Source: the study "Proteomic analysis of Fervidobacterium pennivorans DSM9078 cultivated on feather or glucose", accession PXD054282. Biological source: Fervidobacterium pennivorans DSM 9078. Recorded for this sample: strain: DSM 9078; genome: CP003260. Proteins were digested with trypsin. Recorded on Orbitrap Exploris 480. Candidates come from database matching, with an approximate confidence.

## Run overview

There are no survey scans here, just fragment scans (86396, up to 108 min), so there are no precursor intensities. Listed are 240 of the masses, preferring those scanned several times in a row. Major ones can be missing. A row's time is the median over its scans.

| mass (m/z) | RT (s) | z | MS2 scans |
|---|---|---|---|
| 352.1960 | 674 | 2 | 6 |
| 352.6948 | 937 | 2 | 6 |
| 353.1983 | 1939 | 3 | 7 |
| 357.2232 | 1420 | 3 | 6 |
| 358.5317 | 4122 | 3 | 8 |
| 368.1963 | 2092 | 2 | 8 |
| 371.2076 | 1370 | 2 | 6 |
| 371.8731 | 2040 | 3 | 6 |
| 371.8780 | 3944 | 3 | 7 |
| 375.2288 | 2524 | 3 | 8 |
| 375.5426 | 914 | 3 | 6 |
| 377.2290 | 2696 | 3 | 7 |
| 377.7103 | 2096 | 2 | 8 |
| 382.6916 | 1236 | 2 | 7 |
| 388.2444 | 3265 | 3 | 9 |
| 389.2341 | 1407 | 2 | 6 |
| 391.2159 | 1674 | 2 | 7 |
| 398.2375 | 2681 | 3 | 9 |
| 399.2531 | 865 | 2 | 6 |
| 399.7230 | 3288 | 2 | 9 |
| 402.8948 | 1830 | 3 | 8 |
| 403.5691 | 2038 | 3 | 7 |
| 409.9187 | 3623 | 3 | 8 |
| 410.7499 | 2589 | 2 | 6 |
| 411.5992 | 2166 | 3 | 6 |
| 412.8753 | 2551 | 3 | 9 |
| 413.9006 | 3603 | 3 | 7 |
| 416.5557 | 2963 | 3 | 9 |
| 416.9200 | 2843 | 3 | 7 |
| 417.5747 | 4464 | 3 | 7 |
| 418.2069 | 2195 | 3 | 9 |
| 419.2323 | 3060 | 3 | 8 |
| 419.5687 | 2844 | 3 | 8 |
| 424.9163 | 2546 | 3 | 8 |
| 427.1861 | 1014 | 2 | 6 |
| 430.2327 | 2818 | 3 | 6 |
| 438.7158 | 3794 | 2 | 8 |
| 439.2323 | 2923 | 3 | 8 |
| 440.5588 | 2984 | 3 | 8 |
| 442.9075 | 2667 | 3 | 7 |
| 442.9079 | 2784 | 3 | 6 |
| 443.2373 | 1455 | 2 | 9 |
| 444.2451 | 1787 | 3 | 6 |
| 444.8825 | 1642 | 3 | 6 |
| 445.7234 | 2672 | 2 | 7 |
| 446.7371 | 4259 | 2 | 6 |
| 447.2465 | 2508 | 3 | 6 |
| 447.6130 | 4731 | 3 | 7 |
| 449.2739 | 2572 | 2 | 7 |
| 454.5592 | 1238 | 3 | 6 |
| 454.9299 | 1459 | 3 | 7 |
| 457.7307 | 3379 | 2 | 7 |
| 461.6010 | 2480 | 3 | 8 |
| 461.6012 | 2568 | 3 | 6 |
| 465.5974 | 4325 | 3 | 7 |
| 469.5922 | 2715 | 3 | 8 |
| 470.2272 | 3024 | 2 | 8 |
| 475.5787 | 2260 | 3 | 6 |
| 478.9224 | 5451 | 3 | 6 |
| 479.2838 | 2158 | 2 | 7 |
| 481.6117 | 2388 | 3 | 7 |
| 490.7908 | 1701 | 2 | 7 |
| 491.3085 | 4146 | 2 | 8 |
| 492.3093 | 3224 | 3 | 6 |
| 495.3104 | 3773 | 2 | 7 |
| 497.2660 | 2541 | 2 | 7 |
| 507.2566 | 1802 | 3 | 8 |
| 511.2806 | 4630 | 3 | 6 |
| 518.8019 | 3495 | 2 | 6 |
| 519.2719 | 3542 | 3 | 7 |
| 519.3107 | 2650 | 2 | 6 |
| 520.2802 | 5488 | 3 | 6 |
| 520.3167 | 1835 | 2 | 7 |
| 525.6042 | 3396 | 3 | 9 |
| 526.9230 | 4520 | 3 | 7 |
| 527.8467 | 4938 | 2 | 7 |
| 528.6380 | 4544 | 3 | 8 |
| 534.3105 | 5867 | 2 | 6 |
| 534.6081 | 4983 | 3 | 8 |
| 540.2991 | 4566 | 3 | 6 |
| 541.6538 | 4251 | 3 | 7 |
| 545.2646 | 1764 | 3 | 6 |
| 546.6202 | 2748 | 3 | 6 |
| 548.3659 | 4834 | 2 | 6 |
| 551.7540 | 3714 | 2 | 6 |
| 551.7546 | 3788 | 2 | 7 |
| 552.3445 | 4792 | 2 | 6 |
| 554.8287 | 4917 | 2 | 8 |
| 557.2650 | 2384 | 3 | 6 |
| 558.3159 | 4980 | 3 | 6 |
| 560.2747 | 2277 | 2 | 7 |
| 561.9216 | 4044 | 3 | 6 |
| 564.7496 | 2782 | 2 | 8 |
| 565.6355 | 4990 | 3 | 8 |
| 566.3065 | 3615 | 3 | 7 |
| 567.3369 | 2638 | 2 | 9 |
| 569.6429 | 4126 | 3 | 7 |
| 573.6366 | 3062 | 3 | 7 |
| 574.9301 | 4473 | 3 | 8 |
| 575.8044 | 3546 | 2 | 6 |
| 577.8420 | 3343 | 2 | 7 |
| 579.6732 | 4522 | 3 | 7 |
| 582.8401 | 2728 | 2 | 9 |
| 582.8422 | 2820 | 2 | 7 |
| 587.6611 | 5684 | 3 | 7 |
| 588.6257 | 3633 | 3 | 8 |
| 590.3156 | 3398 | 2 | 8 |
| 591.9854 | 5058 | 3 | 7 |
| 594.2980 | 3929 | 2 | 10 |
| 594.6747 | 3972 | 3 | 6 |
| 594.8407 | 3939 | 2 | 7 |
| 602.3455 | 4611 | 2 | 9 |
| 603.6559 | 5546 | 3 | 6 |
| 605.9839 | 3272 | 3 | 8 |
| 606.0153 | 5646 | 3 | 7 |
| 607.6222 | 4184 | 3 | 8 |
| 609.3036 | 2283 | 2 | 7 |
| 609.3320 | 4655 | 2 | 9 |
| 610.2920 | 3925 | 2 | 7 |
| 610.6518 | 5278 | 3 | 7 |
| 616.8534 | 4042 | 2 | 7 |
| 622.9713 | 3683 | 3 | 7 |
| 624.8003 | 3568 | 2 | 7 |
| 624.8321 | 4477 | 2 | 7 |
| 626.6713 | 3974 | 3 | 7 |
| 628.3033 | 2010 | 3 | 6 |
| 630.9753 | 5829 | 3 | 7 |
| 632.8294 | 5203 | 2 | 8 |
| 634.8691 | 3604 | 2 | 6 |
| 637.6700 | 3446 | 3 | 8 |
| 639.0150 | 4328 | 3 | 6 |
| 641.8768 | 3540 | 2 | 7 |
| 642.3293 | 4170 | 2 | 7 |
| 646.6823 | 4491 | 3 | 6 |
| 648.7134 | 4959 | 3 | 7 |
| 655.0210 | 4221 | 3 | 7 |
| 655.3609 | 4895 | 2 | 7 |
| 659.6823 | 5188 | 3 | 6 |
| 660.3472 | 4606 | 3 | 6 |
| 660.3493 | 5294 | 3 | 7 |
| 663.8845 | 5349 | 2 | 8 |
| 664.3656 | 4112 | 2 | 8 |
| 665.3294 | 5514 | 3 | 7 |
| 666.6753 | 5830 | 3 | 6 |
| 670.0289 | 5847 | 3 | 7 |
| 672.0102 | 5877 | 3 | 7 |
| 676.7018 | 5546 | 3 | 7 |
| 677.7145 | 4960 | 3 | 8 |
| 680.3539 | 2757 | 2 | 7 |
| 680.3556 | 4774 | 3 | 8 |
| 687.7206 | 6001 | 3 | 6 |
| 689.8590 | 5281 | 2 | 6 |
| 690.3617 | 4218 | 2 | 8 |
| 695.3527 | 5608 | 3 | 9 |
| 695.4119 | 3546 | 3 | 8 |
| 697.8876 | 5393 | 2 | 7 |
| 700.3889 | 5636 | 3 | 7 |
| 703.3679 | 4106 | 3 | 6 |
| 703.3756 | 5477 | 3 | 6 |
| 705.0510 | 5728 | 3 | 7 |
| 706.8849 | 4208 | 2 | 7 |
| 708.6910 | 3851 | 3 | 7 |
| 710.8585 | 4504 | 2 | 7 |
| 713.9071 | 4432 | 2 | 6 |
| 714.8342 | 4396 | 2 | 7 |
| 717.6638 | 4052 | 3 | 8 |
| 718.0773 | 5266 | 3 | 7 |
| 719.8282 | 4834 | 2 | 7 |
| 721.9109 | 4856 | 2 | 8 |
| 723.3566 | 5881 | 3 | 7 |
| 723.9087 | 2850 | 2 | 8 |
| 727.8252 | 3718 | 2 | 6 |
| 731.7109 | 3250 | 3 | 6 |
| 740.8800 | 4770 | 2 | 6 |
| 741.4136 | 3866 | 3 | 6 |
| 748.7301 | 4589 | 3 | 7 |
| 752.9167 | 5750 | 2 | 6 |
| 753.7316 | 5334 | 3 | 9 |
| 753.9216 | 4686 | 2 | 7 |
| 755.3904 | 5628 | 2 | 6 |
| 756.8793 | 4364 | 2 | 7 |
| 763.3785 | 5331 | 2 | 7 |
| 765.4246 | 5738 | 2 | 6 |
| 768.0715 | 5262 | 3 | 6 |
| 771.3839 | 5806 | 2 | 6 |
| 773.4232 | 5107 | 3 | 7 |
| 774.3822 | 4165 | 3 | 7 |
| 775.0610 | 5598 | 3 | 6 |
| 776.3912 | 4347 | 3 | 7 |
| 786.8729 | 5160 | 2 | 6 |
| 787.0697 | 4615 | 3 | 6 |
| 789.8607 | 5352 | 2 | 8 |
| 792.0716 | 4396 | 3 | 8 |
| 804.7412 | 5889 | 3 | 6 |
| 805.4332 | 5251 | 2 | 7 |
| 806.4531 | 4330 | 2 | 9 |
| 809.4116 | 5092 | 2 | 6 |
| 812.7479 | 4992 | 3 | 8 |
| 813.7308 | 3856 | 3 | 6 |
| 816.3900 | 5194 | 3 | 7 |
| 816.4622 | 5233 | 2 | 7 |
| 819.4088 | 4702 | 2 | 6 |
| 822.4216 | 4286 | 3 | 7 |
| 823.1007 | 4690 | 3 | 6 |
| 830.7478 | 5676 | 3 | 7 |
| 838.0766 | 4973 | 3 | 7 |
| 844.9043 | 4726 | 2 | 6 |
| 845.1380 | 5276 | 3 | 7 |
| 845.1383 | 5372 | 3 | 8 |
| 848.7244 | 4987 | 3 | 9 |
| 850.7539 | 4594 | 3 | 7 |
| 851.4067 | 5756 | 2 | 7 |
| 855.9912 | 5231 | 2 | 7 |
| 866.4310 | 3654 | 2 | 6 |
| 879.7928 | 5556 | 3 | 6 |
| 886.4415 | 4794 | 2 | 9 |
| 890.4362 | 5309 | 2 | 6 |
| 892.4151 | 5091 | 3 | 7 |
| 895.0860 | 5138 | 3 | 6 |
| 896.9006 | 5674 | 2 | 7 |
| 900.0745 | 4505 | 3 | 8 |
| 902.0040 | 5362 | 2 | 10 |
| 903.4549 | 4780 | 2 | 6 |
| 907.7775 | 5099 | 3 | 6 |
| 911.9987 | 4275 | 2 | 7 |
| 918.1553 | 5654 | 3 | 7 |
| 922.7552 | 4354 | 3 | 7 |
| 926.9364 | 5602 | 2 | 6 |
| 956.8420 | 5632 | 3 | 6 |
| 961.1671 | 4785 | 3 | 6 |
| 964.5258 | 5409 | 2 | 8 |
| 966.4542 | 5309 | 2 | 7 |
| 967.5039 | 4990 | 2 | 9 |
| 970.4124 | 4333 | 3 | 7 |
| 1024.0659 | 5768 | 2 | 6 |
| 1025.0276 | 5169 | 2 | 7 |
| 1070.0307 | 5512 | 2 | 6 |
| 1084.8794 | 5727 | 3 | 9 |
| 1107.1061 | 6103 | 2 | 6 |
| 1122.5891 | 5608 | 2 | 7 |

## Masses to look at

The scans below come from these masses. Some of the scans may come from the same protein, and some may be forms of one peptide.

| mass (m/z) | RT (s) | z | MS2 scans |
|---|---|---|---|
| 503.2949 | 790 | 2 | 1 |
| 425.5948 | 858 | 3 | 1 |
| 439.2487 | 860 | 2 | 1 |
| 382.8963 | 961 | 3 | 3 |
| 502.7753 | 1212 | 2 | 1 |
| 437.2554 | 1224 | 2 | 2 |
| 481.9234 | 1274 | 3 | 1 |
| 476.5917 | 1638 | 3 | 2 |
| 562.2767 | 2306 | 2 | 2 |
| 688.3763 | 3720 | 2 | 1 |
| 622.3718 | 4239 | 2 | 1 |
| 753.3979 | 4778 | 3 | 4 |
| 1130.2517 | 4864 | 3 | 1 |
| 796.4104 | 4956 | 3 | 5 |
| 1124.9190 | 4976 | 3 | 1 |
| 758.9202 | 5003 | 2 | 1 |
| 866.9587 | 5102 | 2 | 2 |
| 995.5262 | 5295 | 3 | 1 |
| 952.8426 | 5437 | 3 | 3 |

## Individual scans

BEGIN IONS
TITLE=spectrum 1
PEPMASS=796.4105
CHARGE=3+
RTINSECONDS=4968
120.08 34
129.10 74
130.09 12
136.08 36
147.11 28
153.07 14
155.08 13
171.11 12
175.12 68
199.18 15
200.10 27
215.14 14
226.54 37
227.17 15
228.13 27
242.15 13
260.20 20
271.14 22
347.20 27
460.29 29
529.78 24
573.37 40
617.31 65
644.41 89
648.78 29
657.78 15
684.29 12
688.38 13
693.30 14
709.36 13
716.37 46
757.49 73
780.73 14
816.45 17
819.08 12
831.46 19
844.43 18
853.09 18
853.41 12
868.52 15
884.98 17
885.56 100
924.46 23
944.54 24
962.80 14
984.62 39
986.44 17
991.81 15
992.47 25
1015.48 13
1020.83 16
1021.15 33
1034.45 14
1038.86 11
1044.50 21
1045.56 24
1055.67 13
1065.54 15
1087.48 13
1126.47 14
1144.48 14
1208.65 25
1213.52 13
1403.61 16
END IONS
Explained peaks: 175.12 = y1 +R | 347.20 = y3 +TA | 460.29 = y4 +L | 573.37 = y5 +L | 644.41 = y6 +A | 757.49 = y7 +I | 885.56 = y8 +Q | 984.62 = y9 +V | 1055.67 = y10 +A | 1087.48 = b9 | 1144.48 = b10 +G | 1403.61 = b13 +STA | 868.52 = y8-NH3 | 1126.47 = b10-H2O | 1213.52 = b11-H2O | 657.78 = b12-H2O 2+ | 693.30 = b13-H2O 2+ | 120.08 = imm. F
Assignment: EFQIHDTDTGSTAVQIALLTAR
Posterior probability: 0.99
Could also be: -

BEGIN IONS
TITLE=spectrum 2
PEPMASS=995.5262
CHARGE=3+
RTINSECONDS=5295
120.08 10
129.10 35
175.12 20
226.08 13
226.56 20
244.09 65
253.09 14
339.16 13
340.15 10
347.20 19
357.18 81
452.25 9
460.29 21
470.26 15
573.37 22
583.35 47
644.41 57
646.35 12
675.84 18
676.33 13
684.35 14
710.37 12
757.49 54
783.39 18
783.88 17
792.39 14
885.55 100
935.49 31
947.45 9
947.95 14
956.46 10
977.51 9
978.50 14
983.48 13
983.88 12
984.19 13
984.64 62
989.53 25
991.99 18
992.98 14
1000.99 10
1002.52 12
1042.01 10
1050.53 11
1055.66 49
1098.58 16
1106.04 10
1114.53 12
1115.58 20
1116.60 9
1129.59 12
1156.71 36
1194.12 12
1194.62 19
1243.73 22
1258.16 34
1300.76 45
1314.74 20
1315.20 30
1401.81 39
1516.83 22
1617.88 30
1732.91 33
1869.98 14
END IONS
Against scan 1, the neutral mass is about 597.35 Da heavier. Recurring here: scan 1's y1, y3, y4, y5, y6, y7, y8 and y10.
Explained peaks: 175.12 = y1 +R | 347.20 = y3 +TA | 460.29 = y4 +L | 573.37 = y5 +L | 644.41 = y6 +A | 757.49 = y7 +I | 885.55 = y8 +Q | 1055.66 = y10 +AV | 1156.71 = y11 +T | 1243.73 = y12 +S | 1300.76 = y13 +G | 1401.81 = y14 +T | 1516.83 = y15 +D | 1617.88 = y16 +T | 1732.91 = y17 +D | 1869.98 = y18 +H | 935.49 = y18 2+ | 1129.59 = y21 2+ +FQI | 1194.12 = y22 2+ +E | 1258.16 = y23 2+ +K | 244.09 = b2 +QD | 357.18 = b3 +I | 470.26 = b4 +I | 1002.52 = b8 | 684.35 = b11 2+ +IHD | 792.39 = b13 2+ +TD | 1000.99 = b18 2+ | 1050.53 = b19 2+ +V | 226.08 = b2-H2O | 339.16 = b3-H2O | 340.15 = b3-NH3 | 452.25 = b4-H2O | 710.37 = b6-NH3 | 1098.58 = b9-NH3 | 675.84 = b11-NH3 2+ | 783.39 = b13-H2O 2+ | 783.88 = b13-NH3 2+ | 956.46 = b17-H2O 2+ | 1042.01 = b19-NH3 2+ | 1106.04 = b20-NH3 2+ | 989.53 = parent-H2O 3+ | 253.09 = int(HD) | 120.08 = imm. F | 1194.62 = y22 2+ iso1
Assignment: QDIIKEFQIHDTDTGSTAVQIALLTAR
Posterior probability: 0.99
Could also be: -

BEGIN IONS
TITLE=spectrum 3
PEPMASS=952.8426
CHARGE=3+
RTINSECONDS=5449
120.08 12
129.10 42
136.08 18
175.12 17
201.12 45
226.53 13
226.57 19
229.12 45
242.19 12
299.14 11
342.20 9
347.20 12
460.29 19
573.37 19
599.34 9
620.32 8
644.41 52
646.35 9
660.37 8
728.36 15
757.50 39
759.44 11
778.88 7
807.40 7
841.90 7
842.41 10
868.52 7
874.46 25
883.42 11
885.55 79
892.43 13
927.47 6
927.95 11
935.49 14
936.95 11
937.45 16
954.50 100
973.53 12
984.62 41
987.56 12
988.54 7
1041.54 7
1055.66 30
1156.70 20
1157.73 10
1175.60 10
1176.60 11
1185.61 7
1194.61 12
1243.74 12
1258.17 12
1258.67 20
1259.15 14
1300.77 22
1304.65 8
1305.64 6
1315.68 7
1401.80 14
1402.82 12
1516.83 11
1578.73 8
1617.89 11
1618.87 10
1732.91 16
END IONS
Relative to scan 2, the neutral mass is about 128.05 Da lighter. The peaks in common include scan 2's y12, y13, y14, y15, y16, y17, y18 2+ and y23 2+. Shifted by that mass, divided by the ion's charge: that scan's b4 to 342.20 (b3 here), b8 to 874.46 (b7 here), b11 2+ to 620.32 (b10 2+ here), b13 2+ to 728.36 (b12 2+ here), b18 2+ to 936.95 (b17 2+ here).
Explained peaks: 175.12 = y1 +R | 347.20 = y3 +TA | 460.29 = y4 +L | 573.37 = y5 +L | 644.41 = y6 +A | 757.50 = y7 +I | 885.55 = y8 +Q | 984.62 = y9 +V | 1055.66 = y10 +A | 1156.70 = y11 +T | 1243.74 = y12 +S | 1300.77 = y13 +G | 1401.80 = y14 +T | 1516.83 = y15 +D | 1617.89 = y16 +T | 1732.91 = y17 +D | 935.49 = y18 2+ +H | 1258.17 = y23 2+ | 229.12 = b2 +DI | 342.20 = b3 +I | 599.34 = b5 +KE | 874.46 = b7 +FQ | 987.56 = b8 +I | 620.32 = b10 2+ +HD | 728.36 = b12 2+ +TD | 778.88 = b13 2+ +T | 807.40 = b14 2+ +G | 936.95 = b17 2+ +STA | 868.52 = y8-NH3 | 1185.61 = y22-NH3 2+ | 841.90 = b15-H2O 2+ | 892.43 = b16-H2O 2+ | 927.95 = b17-H2O 2+ | 201.12 = a2 | 242.19 = int(IK) | 120.08 = imm. F | 937.45 = b17 2+ iso1 | 1258.67 = y23 2+ iso1
Assignment: DIIKEFQIHDTDTGSTAVQIALLTAR
Posterior probability: 0.99
Could also be: -

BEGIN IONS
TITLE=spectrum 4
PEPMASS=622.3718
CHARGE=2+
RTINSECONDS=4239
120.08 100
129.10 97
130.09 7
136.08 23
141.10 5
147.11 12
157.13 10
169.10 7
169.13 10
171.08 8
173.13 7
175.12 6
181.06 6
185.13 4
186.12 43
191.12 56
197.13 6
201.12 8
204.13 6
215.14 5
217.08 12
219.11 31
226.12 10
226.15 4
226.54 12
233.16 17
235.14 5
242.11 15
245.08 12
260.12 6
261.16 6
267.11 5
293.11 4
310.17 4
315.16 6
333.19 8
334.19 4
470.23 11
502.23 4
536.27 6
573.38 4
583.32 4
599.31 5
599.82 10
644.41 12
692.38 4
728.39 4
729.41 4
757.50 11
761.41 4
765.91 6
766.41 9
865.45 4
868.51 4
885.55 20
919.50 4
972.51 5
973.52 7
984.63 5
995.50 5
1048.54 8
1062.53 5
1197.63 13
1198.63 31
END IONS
Relative to scan 1, the neutral mass is about 1143.48 Da lighter. Shared peaks include that scan's y1, y5, y6, y7, y8 and y9. Moved by the same mass: scan 1's b13 to 260.12 (b3 here).
Explained peaks: 175.12 = y1 +R | 573.38 = y5 | 644.41 = y6 +A | 757.50 = y7 +I | 885.55 = y8 +Q | 984.63 = y9 +V | 260.12 = b3 +STA | 171.08 = b2-H2O | 242.11 = b3-H2O
Assignment: STAVQIALLTAR
Posterior probability: 0.90
Could also be: -

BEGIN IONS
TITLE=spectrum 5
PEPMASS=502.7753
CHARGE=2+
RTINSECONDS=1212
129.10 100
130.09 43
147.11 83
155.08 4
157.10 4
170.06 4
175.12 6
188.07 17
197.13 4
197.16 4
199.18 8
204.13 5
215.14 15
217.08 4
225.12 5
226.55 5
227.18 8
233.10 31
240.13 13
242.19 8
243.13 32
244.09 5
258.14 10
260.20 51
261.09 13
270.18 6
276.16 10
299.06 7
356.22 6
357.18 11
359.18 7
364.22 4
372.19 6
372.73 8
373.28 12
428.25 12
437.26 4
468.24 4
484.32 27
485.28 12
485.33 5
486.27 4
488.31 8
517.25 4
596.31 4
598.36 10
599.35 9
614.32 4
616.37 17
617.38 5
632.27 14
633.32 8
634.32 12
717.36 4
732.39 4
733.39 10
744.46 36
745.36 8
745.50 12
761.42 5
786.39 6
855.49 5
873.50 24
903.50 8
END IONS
Explained peaks: 147.11 = y1 +K | 260.20 = y2 +I | 373.28 = y3 +I | 488.31 = y4 +D | 616.37 = y5 +Q | 744.46 = y6 +K | 372.73 = y6 2+ | 873.50 = y7 +E | 437.26 = y7 2+ | 261.09 = b2 +ME | 632.27 = b5 +KQD | 129.10 = y1-H2O | 130.09 = y1-NH3 | 242.19 = y2-H2O | 598.36 = y5-H2O | 364.22 = y6-NH3 2+ | 855.49 = y7-H2O | 428.25 = y7-H2O 2+ | 233.10 = a2 | 199.18 = int(II-CO) | 227.18 = int(II) | 240.13 = int(EK-H2O) | 244.09 = int(QD) | 258.14 = int(EK) | 357.18 = int(QDI) | 372.19 = int(KQD) | 485.28 = int(KQDI)
Assignment: MEKQDIIK
Posterior probability: 0.99
Could also be: -

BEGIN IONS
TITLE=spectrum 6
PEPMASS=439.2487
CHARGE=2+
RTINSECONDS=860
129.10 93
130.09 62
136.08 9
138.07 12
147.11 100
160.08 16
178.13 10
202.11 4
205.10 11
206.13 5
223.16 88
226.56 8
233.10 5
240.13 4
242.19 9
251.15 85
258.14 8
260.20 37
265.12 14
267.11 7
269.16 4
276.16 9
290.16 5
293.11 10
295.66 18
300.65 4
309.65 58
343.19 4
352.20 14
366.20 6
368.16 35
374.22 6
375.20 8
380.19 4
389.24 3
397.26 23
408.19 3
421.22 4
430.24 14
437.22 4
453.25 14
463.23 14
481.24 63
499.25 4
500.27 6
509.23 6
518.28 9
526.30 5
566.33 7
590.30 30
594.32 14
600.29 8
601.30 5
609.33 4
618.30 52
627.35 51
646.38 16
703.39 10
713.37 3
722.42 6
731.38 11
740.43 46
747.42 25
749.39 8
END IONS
Explained peaks: 147.11 = y1 +K | 260.20 = y2 +L | 397.26 = y3 +H | 526.30 = y4 +E | 627.35 = y5 +T | 740.43 = y6 +L | 251.15 = b2 +HL | 352.20 = b3 +T | 481.24 = b4 +E | 618.30 = b5 +H | 309.65 = b5 2+ | 731.38 = b6 +L | 366.20 = b6 2+ | 129.10 = y1-H2O | 130.09 = y1-NH3 | 242.19 = y2-H2O | 609.33 = y5-H2O | 722.42 = y6-H2O | 463.23 = b4-H2O | 600.29 = b5-H2O | 300.65 = b5-H2O 2+ | 713.37 = b6-H2O | 223.16 = a2 | 453.25 = a4 | 590.30 = a5 | 703.39 = a6 | 430.24 = parent-H2O 2+ | 267.11 = int(EH) | 368.16 = int(TEH) | 380.19 = int(EHL)
Assignment: HLTEHLK
Posterior probability: 0.99
Could also be: -
Looks chimeric with: MTKEELK [z=2] - 233.10 = b2 | 389.24 = y3 | 518.28 = y4 | 646.38 = y5 | 747.42 = y6

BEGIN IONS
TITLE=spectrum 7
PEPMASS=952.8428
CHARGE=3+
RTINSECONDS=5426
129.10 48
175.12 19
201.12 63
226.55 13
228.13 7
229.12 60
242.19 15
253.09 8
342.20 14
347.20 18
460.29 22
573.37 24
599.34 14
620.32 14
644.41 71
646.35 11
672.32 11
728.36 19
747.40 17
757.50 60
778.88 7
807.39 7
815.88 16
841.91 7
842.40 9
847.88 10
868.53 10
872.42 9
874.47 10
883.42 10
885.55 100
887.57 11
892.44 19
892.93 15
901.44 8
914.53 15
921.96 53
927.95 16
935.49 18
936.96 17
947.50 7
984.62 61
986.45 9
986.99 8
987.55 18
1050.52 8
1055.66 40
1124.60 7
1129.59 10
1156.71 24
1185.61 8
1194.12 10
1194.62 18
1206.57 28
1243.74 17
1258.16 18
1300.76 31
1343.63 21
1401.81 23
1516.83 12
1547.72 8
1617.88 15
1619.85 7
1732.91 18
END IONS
Same precursor as scan 3 and at about the same time. The peaks in common include scan 3's y12, y13, y14, y15, y16, y17, y18 2+ and y23 2+.
Explained peaks: 175.12 = y1 +R | 347.20 = y3 +TA | 460.29 = y4 +L | 573.37 = y5 +L | 644.41 = y6 +A | 757.50 = y7 +I | 885.55 = y8 +Q | 984.62 = y9 +V | 1055.66 = y10 +A | 1156.71 = y11 +T | 1243.74 = y12 +S | 1300.76 = y13 +G | 1401.81 = y14 +T | 1516.83 = y15 +D | 1617.88 = y16 +T | 1732.91 = y17 +D | 935.49 = y18 2+ +H | 1129.59 = y21 2+ +FQI | 1194.12 = y22 2+ +E | 1258.16 = y23 2+ +K | 229.12 = b2 +DI | 342.20 = b3 +I | 599.34 = b5 +KE | 874.47 = b7 +FQ | 987.55 = b8 +I | 1124.60 = b9 +H | 620.32 = b10 2+ +D | 728.36 = b12 2+ +TD | 778.88 = b13 2+ +T | 807.39 = b14 2+ +G | 901.44 = b16 2+ +ST | 936.96 = b17 2+ +A | 1050.52 = b19 2+ +VQ | 841.91 = b15-H2O 2+ | 842.40 = b15-NH3 2+ | 927.95 = b17-H2O 2+ | 201.12 = a2 | 228.13 = int(VQ) | 242.19 = int(IK) | 253.09 = int(HD) | 1194.62 = y22 2+ iso1
Assignment: DIIKEFQIHDTDTGSTAVQIALLTAR
Posterior probability: 0.99
Could also be: -

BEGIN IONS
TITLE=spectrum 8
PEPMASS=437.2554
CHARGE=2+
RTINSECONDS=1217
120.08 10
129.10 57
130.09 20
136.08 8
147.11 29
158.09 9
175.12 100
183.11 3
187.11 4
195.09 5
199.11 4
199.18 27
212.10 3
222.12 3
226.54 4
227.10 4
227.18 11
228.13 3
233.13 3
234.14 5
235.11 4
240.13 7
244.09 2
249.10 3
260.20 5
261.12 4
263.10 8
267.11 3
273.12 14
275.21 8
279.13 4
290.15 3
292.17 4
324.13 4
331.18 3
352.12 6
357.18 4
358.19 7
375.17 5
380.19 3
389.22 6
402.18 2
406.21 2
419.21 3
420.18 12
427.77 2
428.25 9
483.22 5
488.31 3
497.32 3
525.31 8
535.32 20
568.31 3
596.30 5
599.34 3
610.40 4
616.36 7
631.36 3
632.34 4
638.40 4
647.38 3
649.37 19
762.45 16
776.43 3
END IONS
Relative to scan 5, this peptide measures about 131.04 Da lighter. The peaks in common include that scan's y1, y2, y4 and y5.
Explained peaks: 147.11 = y1 +K | 260.20 = y2 +I | 488.31 = y4 +DI | 616.36 = y5 +Q | 129.10 = y1-H2O | 130.09 = y1-NH3 | 599.34 = y5-NH3 | 240.13 = b2-H2O | 483.22 = b4-H2O | 596.30 = b5-H2O | 428.25 = parent-H2O 2+
Assignment: EKQDIIK
Posterior probability: 0.90
Could also be: -

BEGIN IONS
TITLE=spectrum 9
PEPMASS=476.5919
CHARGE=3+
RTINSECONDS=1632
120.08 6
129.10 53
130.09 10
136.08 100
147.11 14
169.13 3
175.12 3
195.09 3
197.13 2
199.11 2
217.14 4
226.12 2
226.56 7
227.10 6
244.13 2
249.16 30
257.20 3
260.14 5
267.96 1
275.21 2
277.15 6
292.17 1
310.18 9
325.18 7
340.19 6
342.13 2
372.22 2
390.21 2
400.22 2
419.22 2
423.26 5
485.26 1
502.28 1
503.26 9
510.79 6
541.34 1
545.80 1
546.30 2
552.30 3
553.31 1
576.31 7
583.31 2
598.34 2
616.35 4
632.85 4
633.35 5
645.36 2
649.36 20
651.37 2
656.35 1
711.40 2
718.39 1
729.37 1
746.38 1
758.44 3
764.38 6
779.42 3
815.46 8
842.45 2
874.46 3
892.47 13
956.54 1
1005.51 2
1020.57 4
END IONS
Explained peaks: 147.11 = y1 +K | 310.18 = y2 +Y | 423.26 = y3 +L | 552.30 = y4 +E | 649.36 = y5 +P | 325.18 = y5 2+ | 764.38 = y6 +D | 892.47 = y7 +K | 1020.57 = y8 +K | 510.79 = y8 2+ | 576.31 = y9 2+ +M | 632.85 = y10 2+ +L | 277.15 = b2 +YL | 779.42 = b6 | 390.21 = b6 2+ | 1005.51 = b8 +PE | 503.26 = b8 2+ | 129.10 = y1-H2O | 130.09 = y1-NH3 | 292.17 = y2-H2O | 746.38 = y6-H2O | 874.46 = y7-H2O | 502.28 = y8-NH3 2+ | 249.16 = a2 | 199.11 = int(PE-CO) | 227.10 = int(PE) | 244.13 = int(KD) | 257.20 = int(KK) | 260.14 = int(MK) | 340.19 = int(PEL) | 342.13 = int(DPE) | 372.22 = int(KKD) | 136.08 = imm. Y | 633.35 = y10 2+ iso1
Assignment: YLMKKDPELYK
Posterior probability: 0.99
Could also be: -

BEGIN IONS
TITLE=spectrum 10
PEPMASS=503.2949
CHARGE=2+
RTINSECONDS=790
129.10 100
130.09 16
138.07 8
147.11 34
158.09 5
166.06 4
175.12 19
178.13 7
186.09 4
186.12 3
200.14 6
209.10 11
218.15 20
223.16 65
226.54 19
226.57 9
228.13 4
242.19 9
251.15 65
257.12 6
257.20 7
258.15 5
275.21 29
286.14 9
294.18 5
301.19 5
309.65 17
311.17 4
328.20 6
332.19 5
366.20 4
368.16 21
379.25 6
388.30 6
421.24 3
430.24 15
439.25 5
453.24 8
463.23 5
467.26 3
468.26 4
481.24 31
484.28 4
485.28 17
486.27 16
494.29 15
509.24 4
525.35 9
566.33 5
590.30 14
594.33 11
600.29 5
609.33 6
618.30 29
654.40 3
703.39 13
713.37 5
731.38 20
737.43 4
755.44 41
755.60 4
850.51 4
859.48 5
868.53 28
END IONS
Against scan 6, the neutral mass is about 128.09 Da heavier. The peaks in common include that scan's b2, b4, b5, b5 2+, b6, b6 2+ and y1. Moved by the same mass: scan 6's y2 to 388.30 (y3 here), y3 to 525.35 (y4 here), y4 to 654.40 (y5 here), y5 to 755.44 (y6 here), y6 to 868.53 (y7 here).
Explained peaks: 147.11 = y1 +K | 275.21 = y2 +K | 388.30 = y3 +L | 525.35 = y4 +H | 654.40 = y5 +E | 755.44 = y6 +T | 868.53 = y7 +L | 251.15 = b2 +HL | 481.24 = b4 +TE | 618.30 = b5 +H | 309.65 = b5 2+ | 731.38 = b6 +L | 366.20 = b6 2+ | 859.48 = b7 +K | 430.24 = b7 2+ | 129.10 = y1-H2O | 130.09 = y1-NH3 | 257.20 = y2-H2O | 737.43 = y6-H2O | 850.51 = y7-H2O | 463.23 = b4-H2O | 600.29 = b5-H2O | 713.37 = b6-H2O | 421.24 = b7-H2O 2+ | 223.16 = a2 | 453.24 = a4 | 590.30 = a5 | 703.39 = a6 | 494.29 = parent-H2O 2+ | 242.19 = int(LK) | 368.16 = int(TEH) | 379.25 = int(HLK)
Assignment: HLTEHLKK
Posterior probability: 0.99
Could also be: -

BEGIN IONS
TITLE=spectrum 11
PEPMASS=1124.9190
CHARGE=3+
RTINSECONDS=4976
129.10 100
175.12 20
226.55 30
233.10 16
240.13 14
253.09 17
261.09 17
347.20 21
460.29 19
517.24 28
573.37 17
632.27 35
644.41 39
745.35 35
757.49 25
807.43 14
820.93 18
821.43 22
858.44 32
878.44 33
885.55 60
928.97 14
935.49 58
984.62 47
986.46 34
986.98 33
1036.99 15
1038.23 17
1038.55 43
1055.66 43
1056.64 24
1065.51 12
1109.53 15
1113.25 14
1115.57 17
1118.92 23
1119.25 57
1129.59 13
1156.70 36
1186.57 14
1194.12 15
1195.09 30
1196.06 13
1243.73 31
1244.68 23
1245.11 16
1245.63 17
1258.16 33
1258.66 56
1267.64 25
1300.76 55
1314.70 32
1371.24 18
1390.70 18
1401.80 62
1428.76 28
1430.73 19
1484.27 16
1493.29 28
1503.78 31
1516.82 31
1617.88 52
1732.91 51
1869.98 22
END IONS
Relative to scan 2, this peptide measures about 388.18 Da heavier. Shared peaks include scan 2's y15, y16, y17, y18, y18 2+, y21 2+, y22 2+ and y23 2+. Moved by the same mass, divided by the ion's charge: scan 2's b2 to 632.27 (b5 here), b3 to 745.35 (b6 here), b4 to 858.44 (b7 here), b8 to 1390.70 (b11 here), b11 2+ to 878.44 (b14 2+ here).
Explained peaks: 175.12 = y1 +R | 347.20 = y3 +TA | 460.29 = y4 +L | 573.37 = y5 +L | 644.41 = y6 +A | 757.49 = y7 +I | 885.55 = y8 +Q | 984.62 = y9 +V | 1055.66 = y10 +A | 1156.70 = y11 +T | 1243.73 = y12 +S | 1300.76 = y13 +G | 1401.80 = y14 +T | 1516.82 = y15 +D | 1617.88 = y16 +T | 1732.91 = y17 +D | 1869.98 = y18 +H | 935.49 = y18 2+ | 1129.59 = y21 2+ +FQI | 1194.12 = y22 2+ +E | 1258.16 = y23 2+ +K | 1314.70 = y24 2+ +I | 1371.24 = y25 2+ +I | 1428.76 = y26 2+ +D | 1038.23 = y28 3+ +KQ | 261.09 = b2 +ME | 517.24 = b4 +KQ | 632.27 = b5 +D | 745.35 = b6 +I | 858.44 = b7 +I | 1115.57 = b9 +KE | 1390.70 = b11 +FQ | 1503.78 = b12 +I | 820.93 = b13 2+ +H | 878.44 = b14 2+ +D | 928.97 = b15 2+ +T | 1036.99 = b17 2+ +DT | 1065.51 = b18 2+ +G | 1484.27 = y27-NH3 2+ | 1245.63 = b10-NH3 | 233.10 = a2 | 1118.92 = parent-H2O 3+ | 1119.25 = parent-NH3 3+ | 253.09 = int(HD) | 821.43 = b13 2+ iso1 | 1258.66 = y23 2+ iso1
Assignment: MEKQDIIKEFQIHDTDTGSTAVQIALLTAR
Posterior probability: 0.99
Could also be: -

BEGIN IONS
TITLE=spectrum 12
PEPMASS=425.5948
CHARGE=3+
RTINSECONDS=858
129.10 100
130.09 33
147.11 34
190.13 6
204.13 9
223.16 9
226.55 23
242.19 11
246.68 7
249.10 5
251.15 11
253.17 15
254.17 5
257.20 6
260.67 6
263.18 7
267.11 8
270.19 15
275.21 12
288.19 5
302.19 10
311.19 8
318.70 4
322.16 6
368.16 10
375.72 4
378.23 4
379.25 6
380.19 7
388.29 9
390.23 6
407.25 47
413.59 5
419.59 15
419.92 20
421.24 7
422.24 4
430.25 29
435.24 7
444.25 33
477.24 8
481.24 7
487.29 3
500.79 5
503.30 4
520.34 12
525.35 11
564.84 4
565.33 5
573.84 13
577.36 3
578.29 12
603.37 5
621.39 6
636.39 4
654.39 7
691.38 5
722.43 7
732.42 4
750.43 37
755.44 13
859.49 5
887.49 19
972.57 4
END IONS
Compared with scan 10, the neutral mass is about 269.19 Da heavier. Shared peaks include scan 10's y1, y2, y3, y4, y5 and y6. Shifted by that mass, divided by the ion's charge: that scan's b2 to 520.34 (b4 here), b4 to 750.43 (b6 here), b5 to 887.49 (b7 here), b5 2+ to 444.25 (b7 2+ here), b6 2+ to 500.79 (b8 2+ here).
Explained peaks: 147.11 = y1 +K | 275.21 = y2 +K | 388.29 = y3 +L | 525.35 = y4 +H | 263.18 = y4 2+ | 654.39 = y5 +E | 755.44 = y6 +T | 378.23 = y6 2+ | 503.30 = y8 2+ +HL | 270.19 = b2 +IR | 407.25 = b3 +H | 204.13 = b3 2+ | 520.34 = b4 +L | 260.67 = b4 2+ | 621.39 = b5 +T | 311.19 = b5 2+ | 750.43 = b6 +E | 375.72 = b6 2+ | 887.49 = b7 +H | 444.25 = b7 2+ | 500.79 = b8 2+ +L | 564.84 = b9 2+ +K | 129.10 = y1-H2O | 130.09 = y1-NH3 | 257.20 = y2-H2O | 636.39 = y5-H2O | 318.70 = y5-H2O 2+ | 253.17 = b2-NH3 | 390.23 = b3-NH3 | 603.37 = b5-H2O | 302.19 = b5-H2O 2+ | 732.42 = b6-H2O | 435.24 = b7-H2O 2+ | 859.49 = a7 | 419.59 = parent-H2O 3+ | 419.92 = parent-NH3 3+ | 223.16 = int(HL-CO) | 242.19 = int(LK) | 249.10 = int(EH-H2O) | 251.15 = int(HL) | 267.11 = int(EH) | 368.16 = int(TEH) | 380.19 = int(EHL) | 481.24 = int(HLTE) | 565.33 = b9 2+ iso1
Assignment: IRHLTEHLKK
Posterior probability: 0.99
Could also be: -

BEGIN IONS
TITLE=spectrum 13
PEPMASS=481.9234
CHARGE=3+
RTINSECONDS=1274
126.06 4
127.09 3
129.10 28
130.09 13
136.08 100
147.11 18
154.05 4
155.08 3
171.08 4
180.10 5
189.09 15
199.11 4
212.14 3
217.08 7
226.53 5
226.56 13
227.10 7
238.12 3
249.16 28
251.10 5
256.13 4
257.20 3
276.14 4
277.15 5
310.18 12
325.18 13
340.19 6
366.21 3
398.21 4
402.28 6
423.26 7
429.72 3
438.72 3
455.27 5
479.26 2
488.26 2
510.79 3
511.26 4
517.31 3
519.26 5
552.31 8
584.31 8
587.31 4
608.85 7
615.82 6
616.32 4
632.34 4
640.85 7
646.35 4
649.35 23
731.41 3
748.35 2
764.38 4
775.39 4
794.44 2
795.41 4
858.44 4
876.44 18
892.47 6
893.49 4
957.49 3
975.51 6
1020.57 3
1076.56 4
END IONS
Relative to scan 9, this peptide measures about 15.99 Da heavier. Shared peaks include that scan's y2, y3, y4, y5, y5 2+, y6, y8 and y8 2+. Shifted by that mass, divided by the ion's charge: that scan's b6 to 795.41, b6 2+ to 398.21, b8 2+ to 511.26, y9 2+ to 584.31, y10 2+ to 640.85.
Explained peaks: 147.11 = y1 +K | 310.18 = y2 +Y | 423.26 = y3 +L | 552.31 = y4 +E | 649.35 = y5 +P | 325.18 = y5 2+ | 764.38 = y6 +D | 1020.57 = y8 +KK | 510.79 = y8 2+ | 584.31 = y9 2+ +M[Oxidation] | 640.85 = y10 2+ +L | 277.15 = b2 +YL | 795.41 = b6 | 398.21 = b6 2+ | 892.47 = b7 +P | 511.26 = b8 2+ +E | 129.10 = y1-H2O | 130.09 = y1-NH3 | 608.85 = y10-CH4SO 2+ | 632.34 = y10-NH3 2+ | 731.41 = b6-CH4SO | 249.16 = a2 | 199.11 = int(PE-CO) | 227.10 = int(PE) | 257.20 = int(KK) | 276.14 = int(M[Oxidation]K) | 340.19 = int(PEL) | 519.26 = int(M[Oxidation]KKD) | 136.08 = imm. Y
Assignment: YLM[Oxidation]KKDPELYK
Posterior probability: 0.99
Could also be: -

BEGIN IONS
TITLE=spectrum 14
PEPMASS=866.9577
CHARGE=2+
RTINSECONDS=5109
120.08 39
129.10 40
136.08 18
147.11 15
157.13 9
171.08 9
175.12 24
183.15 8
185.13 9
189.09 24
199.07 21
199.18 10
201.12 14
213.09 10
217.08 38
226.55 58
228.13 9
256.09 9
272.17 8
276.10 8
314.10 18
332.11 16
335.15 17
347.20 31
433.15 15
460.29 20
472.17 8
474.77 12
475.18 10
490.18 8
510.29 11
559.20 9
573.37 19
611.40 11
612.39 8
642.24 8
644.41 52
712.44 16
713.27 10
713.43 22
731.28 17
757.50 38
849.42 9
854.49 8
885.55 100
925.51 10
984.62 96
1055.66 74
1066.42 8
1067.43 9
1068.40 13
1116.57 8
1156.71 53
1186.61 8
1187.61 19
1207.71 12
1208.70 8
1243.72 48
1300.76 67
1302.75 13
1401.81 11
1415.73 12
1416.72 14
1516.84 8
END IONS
Against scan 4, this peptide measures about 489.17 Da heavier. The peaks in common include that scan's y1, y5, y6, y7, y8 and y9.
Explained peaks: 175.12 = y1 +R | 347.20 = y3 +TA | 460.29 = y4 +L | 573.37 = y5 +L | 644.41 = y6 +A | 757.50 = y7 +I | 885.55 = y8 +Q | 984.62 = y9 +V | 1055.66 = y10 +A | 1156.71 = y11 +T | 1300.76 = y13 +GS | 1401.81 = y14 +T | 1516.84 = y15 +D | 217.08 = b2 +DT | 332.11 = b3 +D | 433.15 = b4 +T | 490.18 = b5 +G | 199.07 = b2-H2O | 314.10 = b3-H2O | 472.17 = b5-H2O | 559.20 = b6-H2O | 731.28 = b8-H2O | 189.09 = a2 | 157.13 = int(IA-CO) | 185.13 = int(IA) | 228.13 = int(VQ)
Assignment: DTDTGSTAVQIALLTAR
Posterior probability: 0.99
Could also be: -

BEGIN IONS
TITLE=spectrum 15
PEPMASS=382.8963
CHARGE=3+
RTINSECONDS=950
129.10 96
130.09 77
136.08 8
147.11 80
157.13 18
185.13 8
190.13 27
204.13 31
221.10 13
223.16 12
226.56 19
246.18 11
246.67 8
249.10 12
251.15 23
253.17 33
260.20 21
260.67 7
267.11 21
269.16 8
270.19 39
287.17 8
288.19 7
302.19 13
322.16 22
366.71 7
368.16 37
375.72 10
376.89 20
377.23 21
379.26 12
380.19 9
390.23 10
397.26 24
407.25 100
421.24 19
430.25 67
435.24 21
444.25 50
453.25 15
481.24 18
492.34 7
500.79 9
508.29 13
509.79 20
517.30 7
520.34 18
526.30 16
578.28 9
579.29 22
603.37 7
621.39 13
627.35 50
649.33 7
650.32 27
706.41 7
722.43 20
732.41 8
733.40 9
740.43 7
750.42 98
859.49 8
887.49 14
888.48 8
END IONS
Relative to scan 12, the neutral mass is about 128.10 Da lighter. Shared peaks include scan 12's b4, b4 2+, b5, b6, b6 2+, b7 2+, b8 2+ and y1. Shifted by that mass: scan 12's y3 to 260.20 (y2 here), y4 to 397.26 (y3 here), y5 to 526.30 (y4 here), y6 to 627.35 (y5 here).
Explained peaks: 147.11 = y1 +K | 260.20 = y2 +L | 397.26 = y3 +H | 526.30 = y4 +E | 627.35 = y5 +T | 740.43 = y6 +L | 517.30 = y8 2+ +RH | 270.19 = b2 +IR | 407.25 = b3 +H | 204.13 = b3 2+ | 520.34 = b4 +L | 260.67 = b4 2+ | 621.39 = b5 +T | 750.42 = b6 +E | 375.72 = b6 2+ | 444.25 = b7 2+ +H | 500.79 = b8 2+ +L | 129.10 = y1-H2O | 130.09 = y1-NH3 | 508.29 = y4-H2O | 722.43 = y6-H2O | 253.17 = b2-NH3 | 390.23 = b3-NH3 | 603.37 = b5-H2O | 302.19 = b5-H2O 2+ | 732.41 = b6-H2O | 733.40 = b6-NH3 | 366.71 = b6-H2O 2+ | 435.24 = b7-H2O 2+ | 379.26 = a3 | 492.34 = a4 | 376.89 = parent-H2O 3+ | 223.16 = int(HL-CO) | 249.10 = int(EH-H2O) | 251.15 = int(HL) | 267.11 = int(EH) | 368.16 = int(TEH) | 380.19 = int(EHL) | 481.24 = int(HLTE) | 377.23 = parent-H2O 3+ iso1
Assignment: IRHLTEHLK
Posterior probability: 0.99
Could also be: -

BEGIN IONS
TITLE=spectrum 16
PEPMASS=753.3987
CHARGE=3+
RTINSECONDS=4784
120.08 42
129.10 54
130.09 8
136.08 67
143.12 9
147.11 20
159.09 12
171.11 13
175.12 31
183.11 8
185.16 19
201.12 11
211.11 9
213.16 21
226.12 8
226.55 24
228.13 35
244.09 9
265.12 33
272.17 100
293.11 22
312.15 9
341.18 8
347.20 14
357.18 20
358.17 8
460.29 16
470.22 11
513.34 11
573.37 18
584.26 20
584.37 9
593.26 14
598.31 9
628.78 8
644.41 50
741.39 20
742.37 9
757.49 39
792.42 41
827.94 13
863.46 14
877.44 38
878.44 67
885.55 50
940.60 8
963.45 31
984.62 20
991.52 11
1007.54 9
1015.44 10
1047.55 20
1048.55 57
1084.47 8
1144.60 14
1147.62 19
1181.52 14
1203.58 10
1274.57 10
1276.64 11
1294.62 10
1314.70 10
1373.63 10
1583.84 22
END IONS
Against scan 1, the neutral mass is about 129.04 Da lighter. Shared peaks include scan 1's y1, y3, y4, y5, y6, y7, y8 and y9. Shifted by that mass: that scan's b10 to 1015.44 (b9 here), b13 to 1274.57 (b12 here).
Explained peaks: 175.12 = y1 +R | 347.20 = y3 +TA | 460.29 = y4 +L | 573.37 = y5 +L | 644.41 = y6 +A | 757.49 = y7 +I | 885.55 = y8 +Q | 984.62 = y9 +V | 1015.44 = b9 | 1274.57 = b12 +STA | 1373.63 = b13 +V | 1047.55 = y20-NH3 2+ | 312.15 = b5-H2O 2+ | 1084.47 = b10-H2O | 593.26 = b11-H2O 2+ | 628.78 = b12-H2O 2+ | 120.08 = imm. F
Assignment: FQIHDTDTGSTAVQIALLTAR
Posterior probability: 0.90
Could also be: -

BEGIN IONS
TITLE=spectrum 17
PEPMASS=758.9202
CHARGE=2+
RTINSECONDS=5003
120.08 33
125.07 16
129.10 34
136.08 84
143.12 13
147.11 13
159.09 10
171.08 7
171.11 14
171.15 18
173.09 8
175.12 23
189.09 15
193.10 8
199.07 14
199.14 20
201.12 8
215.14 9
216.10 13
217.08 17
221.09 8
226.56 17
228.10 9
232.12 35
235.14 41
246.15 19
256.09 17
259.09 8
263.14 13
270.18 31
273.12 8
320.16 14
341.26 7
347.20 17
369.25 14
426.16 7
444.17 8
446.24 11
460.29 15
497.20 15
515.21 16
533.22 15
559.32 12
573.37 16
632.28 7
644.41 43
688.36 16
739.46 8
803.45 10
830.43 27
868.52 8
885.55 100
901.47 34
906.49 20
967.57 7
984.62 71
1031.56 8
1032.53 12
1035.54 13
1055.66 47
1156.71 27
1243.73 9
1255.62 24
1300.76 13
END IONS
Against scan 14, this peptide measures about 216.08 Da lighter. The peaks in common include scan 14's y4, y5, y6, y8, y9, y10, y11 and y13.
Explained peaks: 175.12 = y1 +R | 246.15 = y2 +A | 347.20 = y3 +T | 460.29 = y4 +L | 573.37 = y5 +L | 644.41 = y6 +A | 885.55 = y8 +QI | 984.62 = y9 +V | 1055.66 = y10 +A | 1156.71 = y11 +T | 1243.73 = y12 +S | 1300.76 = y13 +G | 217.08 = b2 +DT | 533.22 = b6 | 868.52 = y8-NH3 | 199.07 = b2-H2O | 256.09 = b3-H2O | 444.17 = b5-H2O | 515.21 = b6-H2O | 189.09 = a2 | 143.12 = int(AV-CO) | 171.11 = int(AV) | 173.09 = int(TA) | 215.14 = int(LT)
Assignment: DTGSTAVQIALLTAR
Posterior probability: 0.99
Could also be: -

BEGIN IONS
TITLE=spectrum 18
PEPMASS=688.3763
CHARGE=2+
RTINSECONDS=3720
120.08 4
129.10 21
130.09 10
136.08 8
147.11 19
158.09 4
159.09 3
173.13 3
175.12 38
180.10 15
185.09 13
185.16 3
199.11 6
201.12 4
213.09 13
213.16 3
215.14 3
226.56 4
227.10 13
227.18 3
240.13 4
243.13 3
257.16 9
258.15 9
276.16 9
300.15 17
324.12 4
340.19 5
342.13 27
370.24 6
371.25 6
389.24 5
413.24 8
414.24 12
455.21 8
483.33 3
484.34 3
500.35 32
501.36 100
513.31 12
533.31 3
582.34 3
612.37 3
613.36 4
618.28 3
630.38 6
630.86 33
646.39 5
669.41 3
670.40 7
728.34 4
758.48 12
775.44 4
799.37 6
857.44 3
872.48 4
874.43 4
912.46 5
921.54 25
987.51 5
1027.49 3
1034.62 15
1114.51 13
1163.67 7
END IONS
Explained peaks: 147.11 = y1 +K | 276.16 = y2 +E | 389.24 = y3 +L | 630.38 = y5 +QL | 758.48 = y6 +K | 921.54 = y7 +Y | 1034.62 = y8 +L | 1163.67 = y9 +E | 582.34 = y9 2+ | 630.86 = y10 2+ +P | 213.09 = b2 +DP | 342.13 = b3 +E | 455.21 = b4 +L | 618.28 = b5 +Y | 874.43 = b7 +KQ | 987.51 = b8 +L | 129.10 = y1-H2O | 130.09 = y1-NH3 | 258.15 = y2-H2O | 612.37 = y5-H2O | 613.36 = y5-NH3 | 324.12 = b3-H2O | 185.09 = a2 | 340.19 = int(PEL) | 370.24 = int(KQL) | 483.33 = int(KQLL) | 533.31 = int(LYKQ) | 136.08 = imm. Y
Assignment: DPELYKQLLEK
Posterior probability: 0.99
Could also be: -
Looks chimeric with: LM[Oxidation]SDLANEFYR [z=2] - 175.12 = y1 | 799.37 = y6 | 912.46 = y7 | 1027.49 = y8 | 1114.51 = y9

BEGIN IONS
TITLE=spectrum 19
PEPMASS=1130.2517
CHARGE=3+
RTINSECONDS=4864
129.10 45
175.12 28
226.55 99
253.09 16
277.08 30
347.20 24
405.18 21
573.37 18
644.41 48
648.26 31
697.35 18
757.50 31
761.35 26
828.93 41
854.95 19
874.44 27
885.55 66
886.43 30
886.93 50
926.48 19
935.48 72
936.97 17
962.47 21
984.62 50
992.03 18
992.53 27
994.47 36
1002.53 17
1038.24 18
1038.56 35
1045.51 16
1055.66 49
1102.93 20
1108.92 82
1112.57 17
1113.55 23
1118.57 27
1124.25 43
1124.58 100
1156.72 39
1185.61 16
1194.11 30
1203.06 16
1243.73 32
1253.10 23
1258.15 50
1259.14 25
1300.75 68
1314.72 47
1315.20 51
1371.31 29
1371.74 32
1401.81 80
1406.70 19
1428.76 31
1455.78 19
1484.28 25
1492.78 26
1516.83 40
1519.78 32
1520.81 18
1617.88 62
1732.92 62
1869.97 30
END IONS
Against scan 11, this peptide measures about 16.00 Da heavier. Shared peaks include that scan's y16, y17, y18, y18 2+, y22 2+, y23 2+, y24 2+ and y26 2+. Moved by the same mass: scan 11's b2 to 277.08, b5 to 648.26, b6 to 761.35, b7 to 874.44, b11 to 1406.70.
Explained peaks: 175.12 = y1 +R | 347.20 = y3 +TA | 573.37 = y5 +LL | 644.41 = y6 +A | 757.50 = y7 +I | 885.55 = y8 +Q | 984.62 = y9 +V | 1055.66 = y10 +A | 1156.72 = y11 +T | 1243.73 = y12 +S | 1300.75 = y13 +G | 1401.81 = y14 +T | 1516.83 = y15 +D | 1617.88 = y16 +T | 1732.92 = y17 +D | 1869.97 = y18 +H | 935.48 = y18 2+ | 992.03 = y19 2+ +I | 1194.11 = y22 2+ +EFQ | 1258.15 = y23 2+ +K | 1314.72 = y24 2+ +I | 1428.76 = y26 2+ +DI | 1492.78 = y27 2+ +Q | 277.08 = b2 +M[Oxidation]E | 405.18 = b3 +K | 648.26 = b5 +QD | 761.35 = b6 +I | 874.44 = b7 +I | 1002.53 = b8 +K | 1406.70 = b11 +EFQ | 1519.78 = b12 +I | 828.93 = b13 2+ +H | 886.43 = b14 2+ +D | 936.97 = b15 2+ +T | 994.47 = b16 2+ +D | 1203.06 = b21 2+ | 926.48 = y18-H2O 2+ | 1185.61 = y22-NH3 2+ | 1484.28 = y27-NH3 2+ | 697.35 = b6-CH4SO | 1113.55 = b9-H2O | 1455.78 = b12-CH4SO | 1108.92 = parent-CH4SO 3+ | 1124.25 = parent-H2O 3+ | 1124.58 = parent-NH3 3+ | 253.09 = int(HD) | 886.93 = b14 2+ iso1 | 992.53 = y19 2+ iso1
Assignment: M[Oxidation]EKQDIIKEFQIHDTDTGSTAVQIALLTAR
Posterior probability: 0.99
Could also be: -

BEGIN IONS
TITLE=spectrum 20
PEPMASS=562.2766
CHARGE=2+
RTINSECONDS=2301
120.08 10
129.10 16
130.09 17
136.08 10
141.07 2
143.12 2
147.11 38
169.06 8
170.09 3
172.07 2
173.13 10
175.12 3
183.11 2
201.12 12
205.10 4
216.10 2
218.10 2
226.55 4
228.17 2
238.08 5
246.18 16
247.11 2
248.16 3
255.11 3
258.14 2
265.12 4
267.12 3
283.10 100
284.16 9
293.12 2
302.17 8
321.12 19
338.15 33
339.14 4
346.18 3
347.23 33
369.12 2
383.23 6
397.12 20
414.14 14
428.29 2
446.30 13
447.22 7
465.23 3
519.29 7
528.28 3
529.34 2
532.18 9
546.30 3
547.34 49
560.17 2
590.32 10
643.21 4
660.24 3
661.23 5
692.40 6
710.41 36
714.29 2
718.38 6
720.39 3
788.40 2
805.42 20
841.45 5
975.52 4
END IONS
Explained peaks: -
Assignment: no reliable match

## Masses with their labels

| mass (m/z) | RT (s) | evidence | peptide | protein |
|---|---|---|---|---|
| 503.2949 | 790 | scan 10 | HLTEHLKK | rpsO |
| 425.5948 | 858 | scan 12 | IRHLTEHLKK | rpsO |
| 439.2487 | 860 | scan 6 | HLTEHLK | rpsO |
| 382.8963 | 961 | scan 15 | IRHLTEHLK | rpsO |
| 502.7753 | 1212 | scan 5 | MEKQDIIK | rpsO |
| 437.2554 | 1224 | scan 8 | EKQDIIK | rpsO |
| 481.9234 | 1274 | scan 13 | YLM[Oxidation]KKDPELYK | rpsO |
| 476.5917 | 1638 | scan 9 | YLMKKDPELYK | rpsO |
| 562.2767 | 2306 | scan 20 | unassigned | - |
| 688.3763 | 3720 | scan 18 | DPELYKQLLEK | rpsO |
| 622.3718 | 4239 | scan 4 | STAVQIALLTAR | rpsO |
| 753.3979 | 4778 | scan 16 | FQIHDTDTGSTAVQIALLTAR | rpsO |
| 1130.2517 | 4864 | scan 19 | M[Oxidation]EKQDIIKEFQIHDTDTGSTAVQIALLTAR | rpsO |
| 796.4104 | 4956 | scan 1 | EFQIHDTDTGSTAVQIALLTAR | rpsO |
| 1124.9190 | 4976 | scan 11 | MEKQDIIKEFQIHDTDTGSTAVQIALLTAR | rpsO |
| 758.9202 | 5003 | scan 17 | DTGSTAVQIALLTAR | rpsO |
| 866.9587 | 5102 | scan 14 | DTDTGSTAVQIALLTAR | rpsO |
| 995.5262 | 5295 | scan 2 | QDIIKEFQIHDTDTGSTAVQIALLTAR | rpsO |
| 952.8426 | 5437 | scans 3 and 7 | DIIKEFQIHDTDTGSTAVQIALLTAR | rpsO |

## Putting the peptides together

- Scans 1, 2, 3, 4, 5, 6, 7, 8, 9, 10, 11, 12, 13, 14, 15, 16, 17, 18 and 19: 16 peptides of Small ribosomal subunit protein uS15 (rpsO, H9UEM3). These scans cover residues 1-40 and 64-79 of its 84 residues.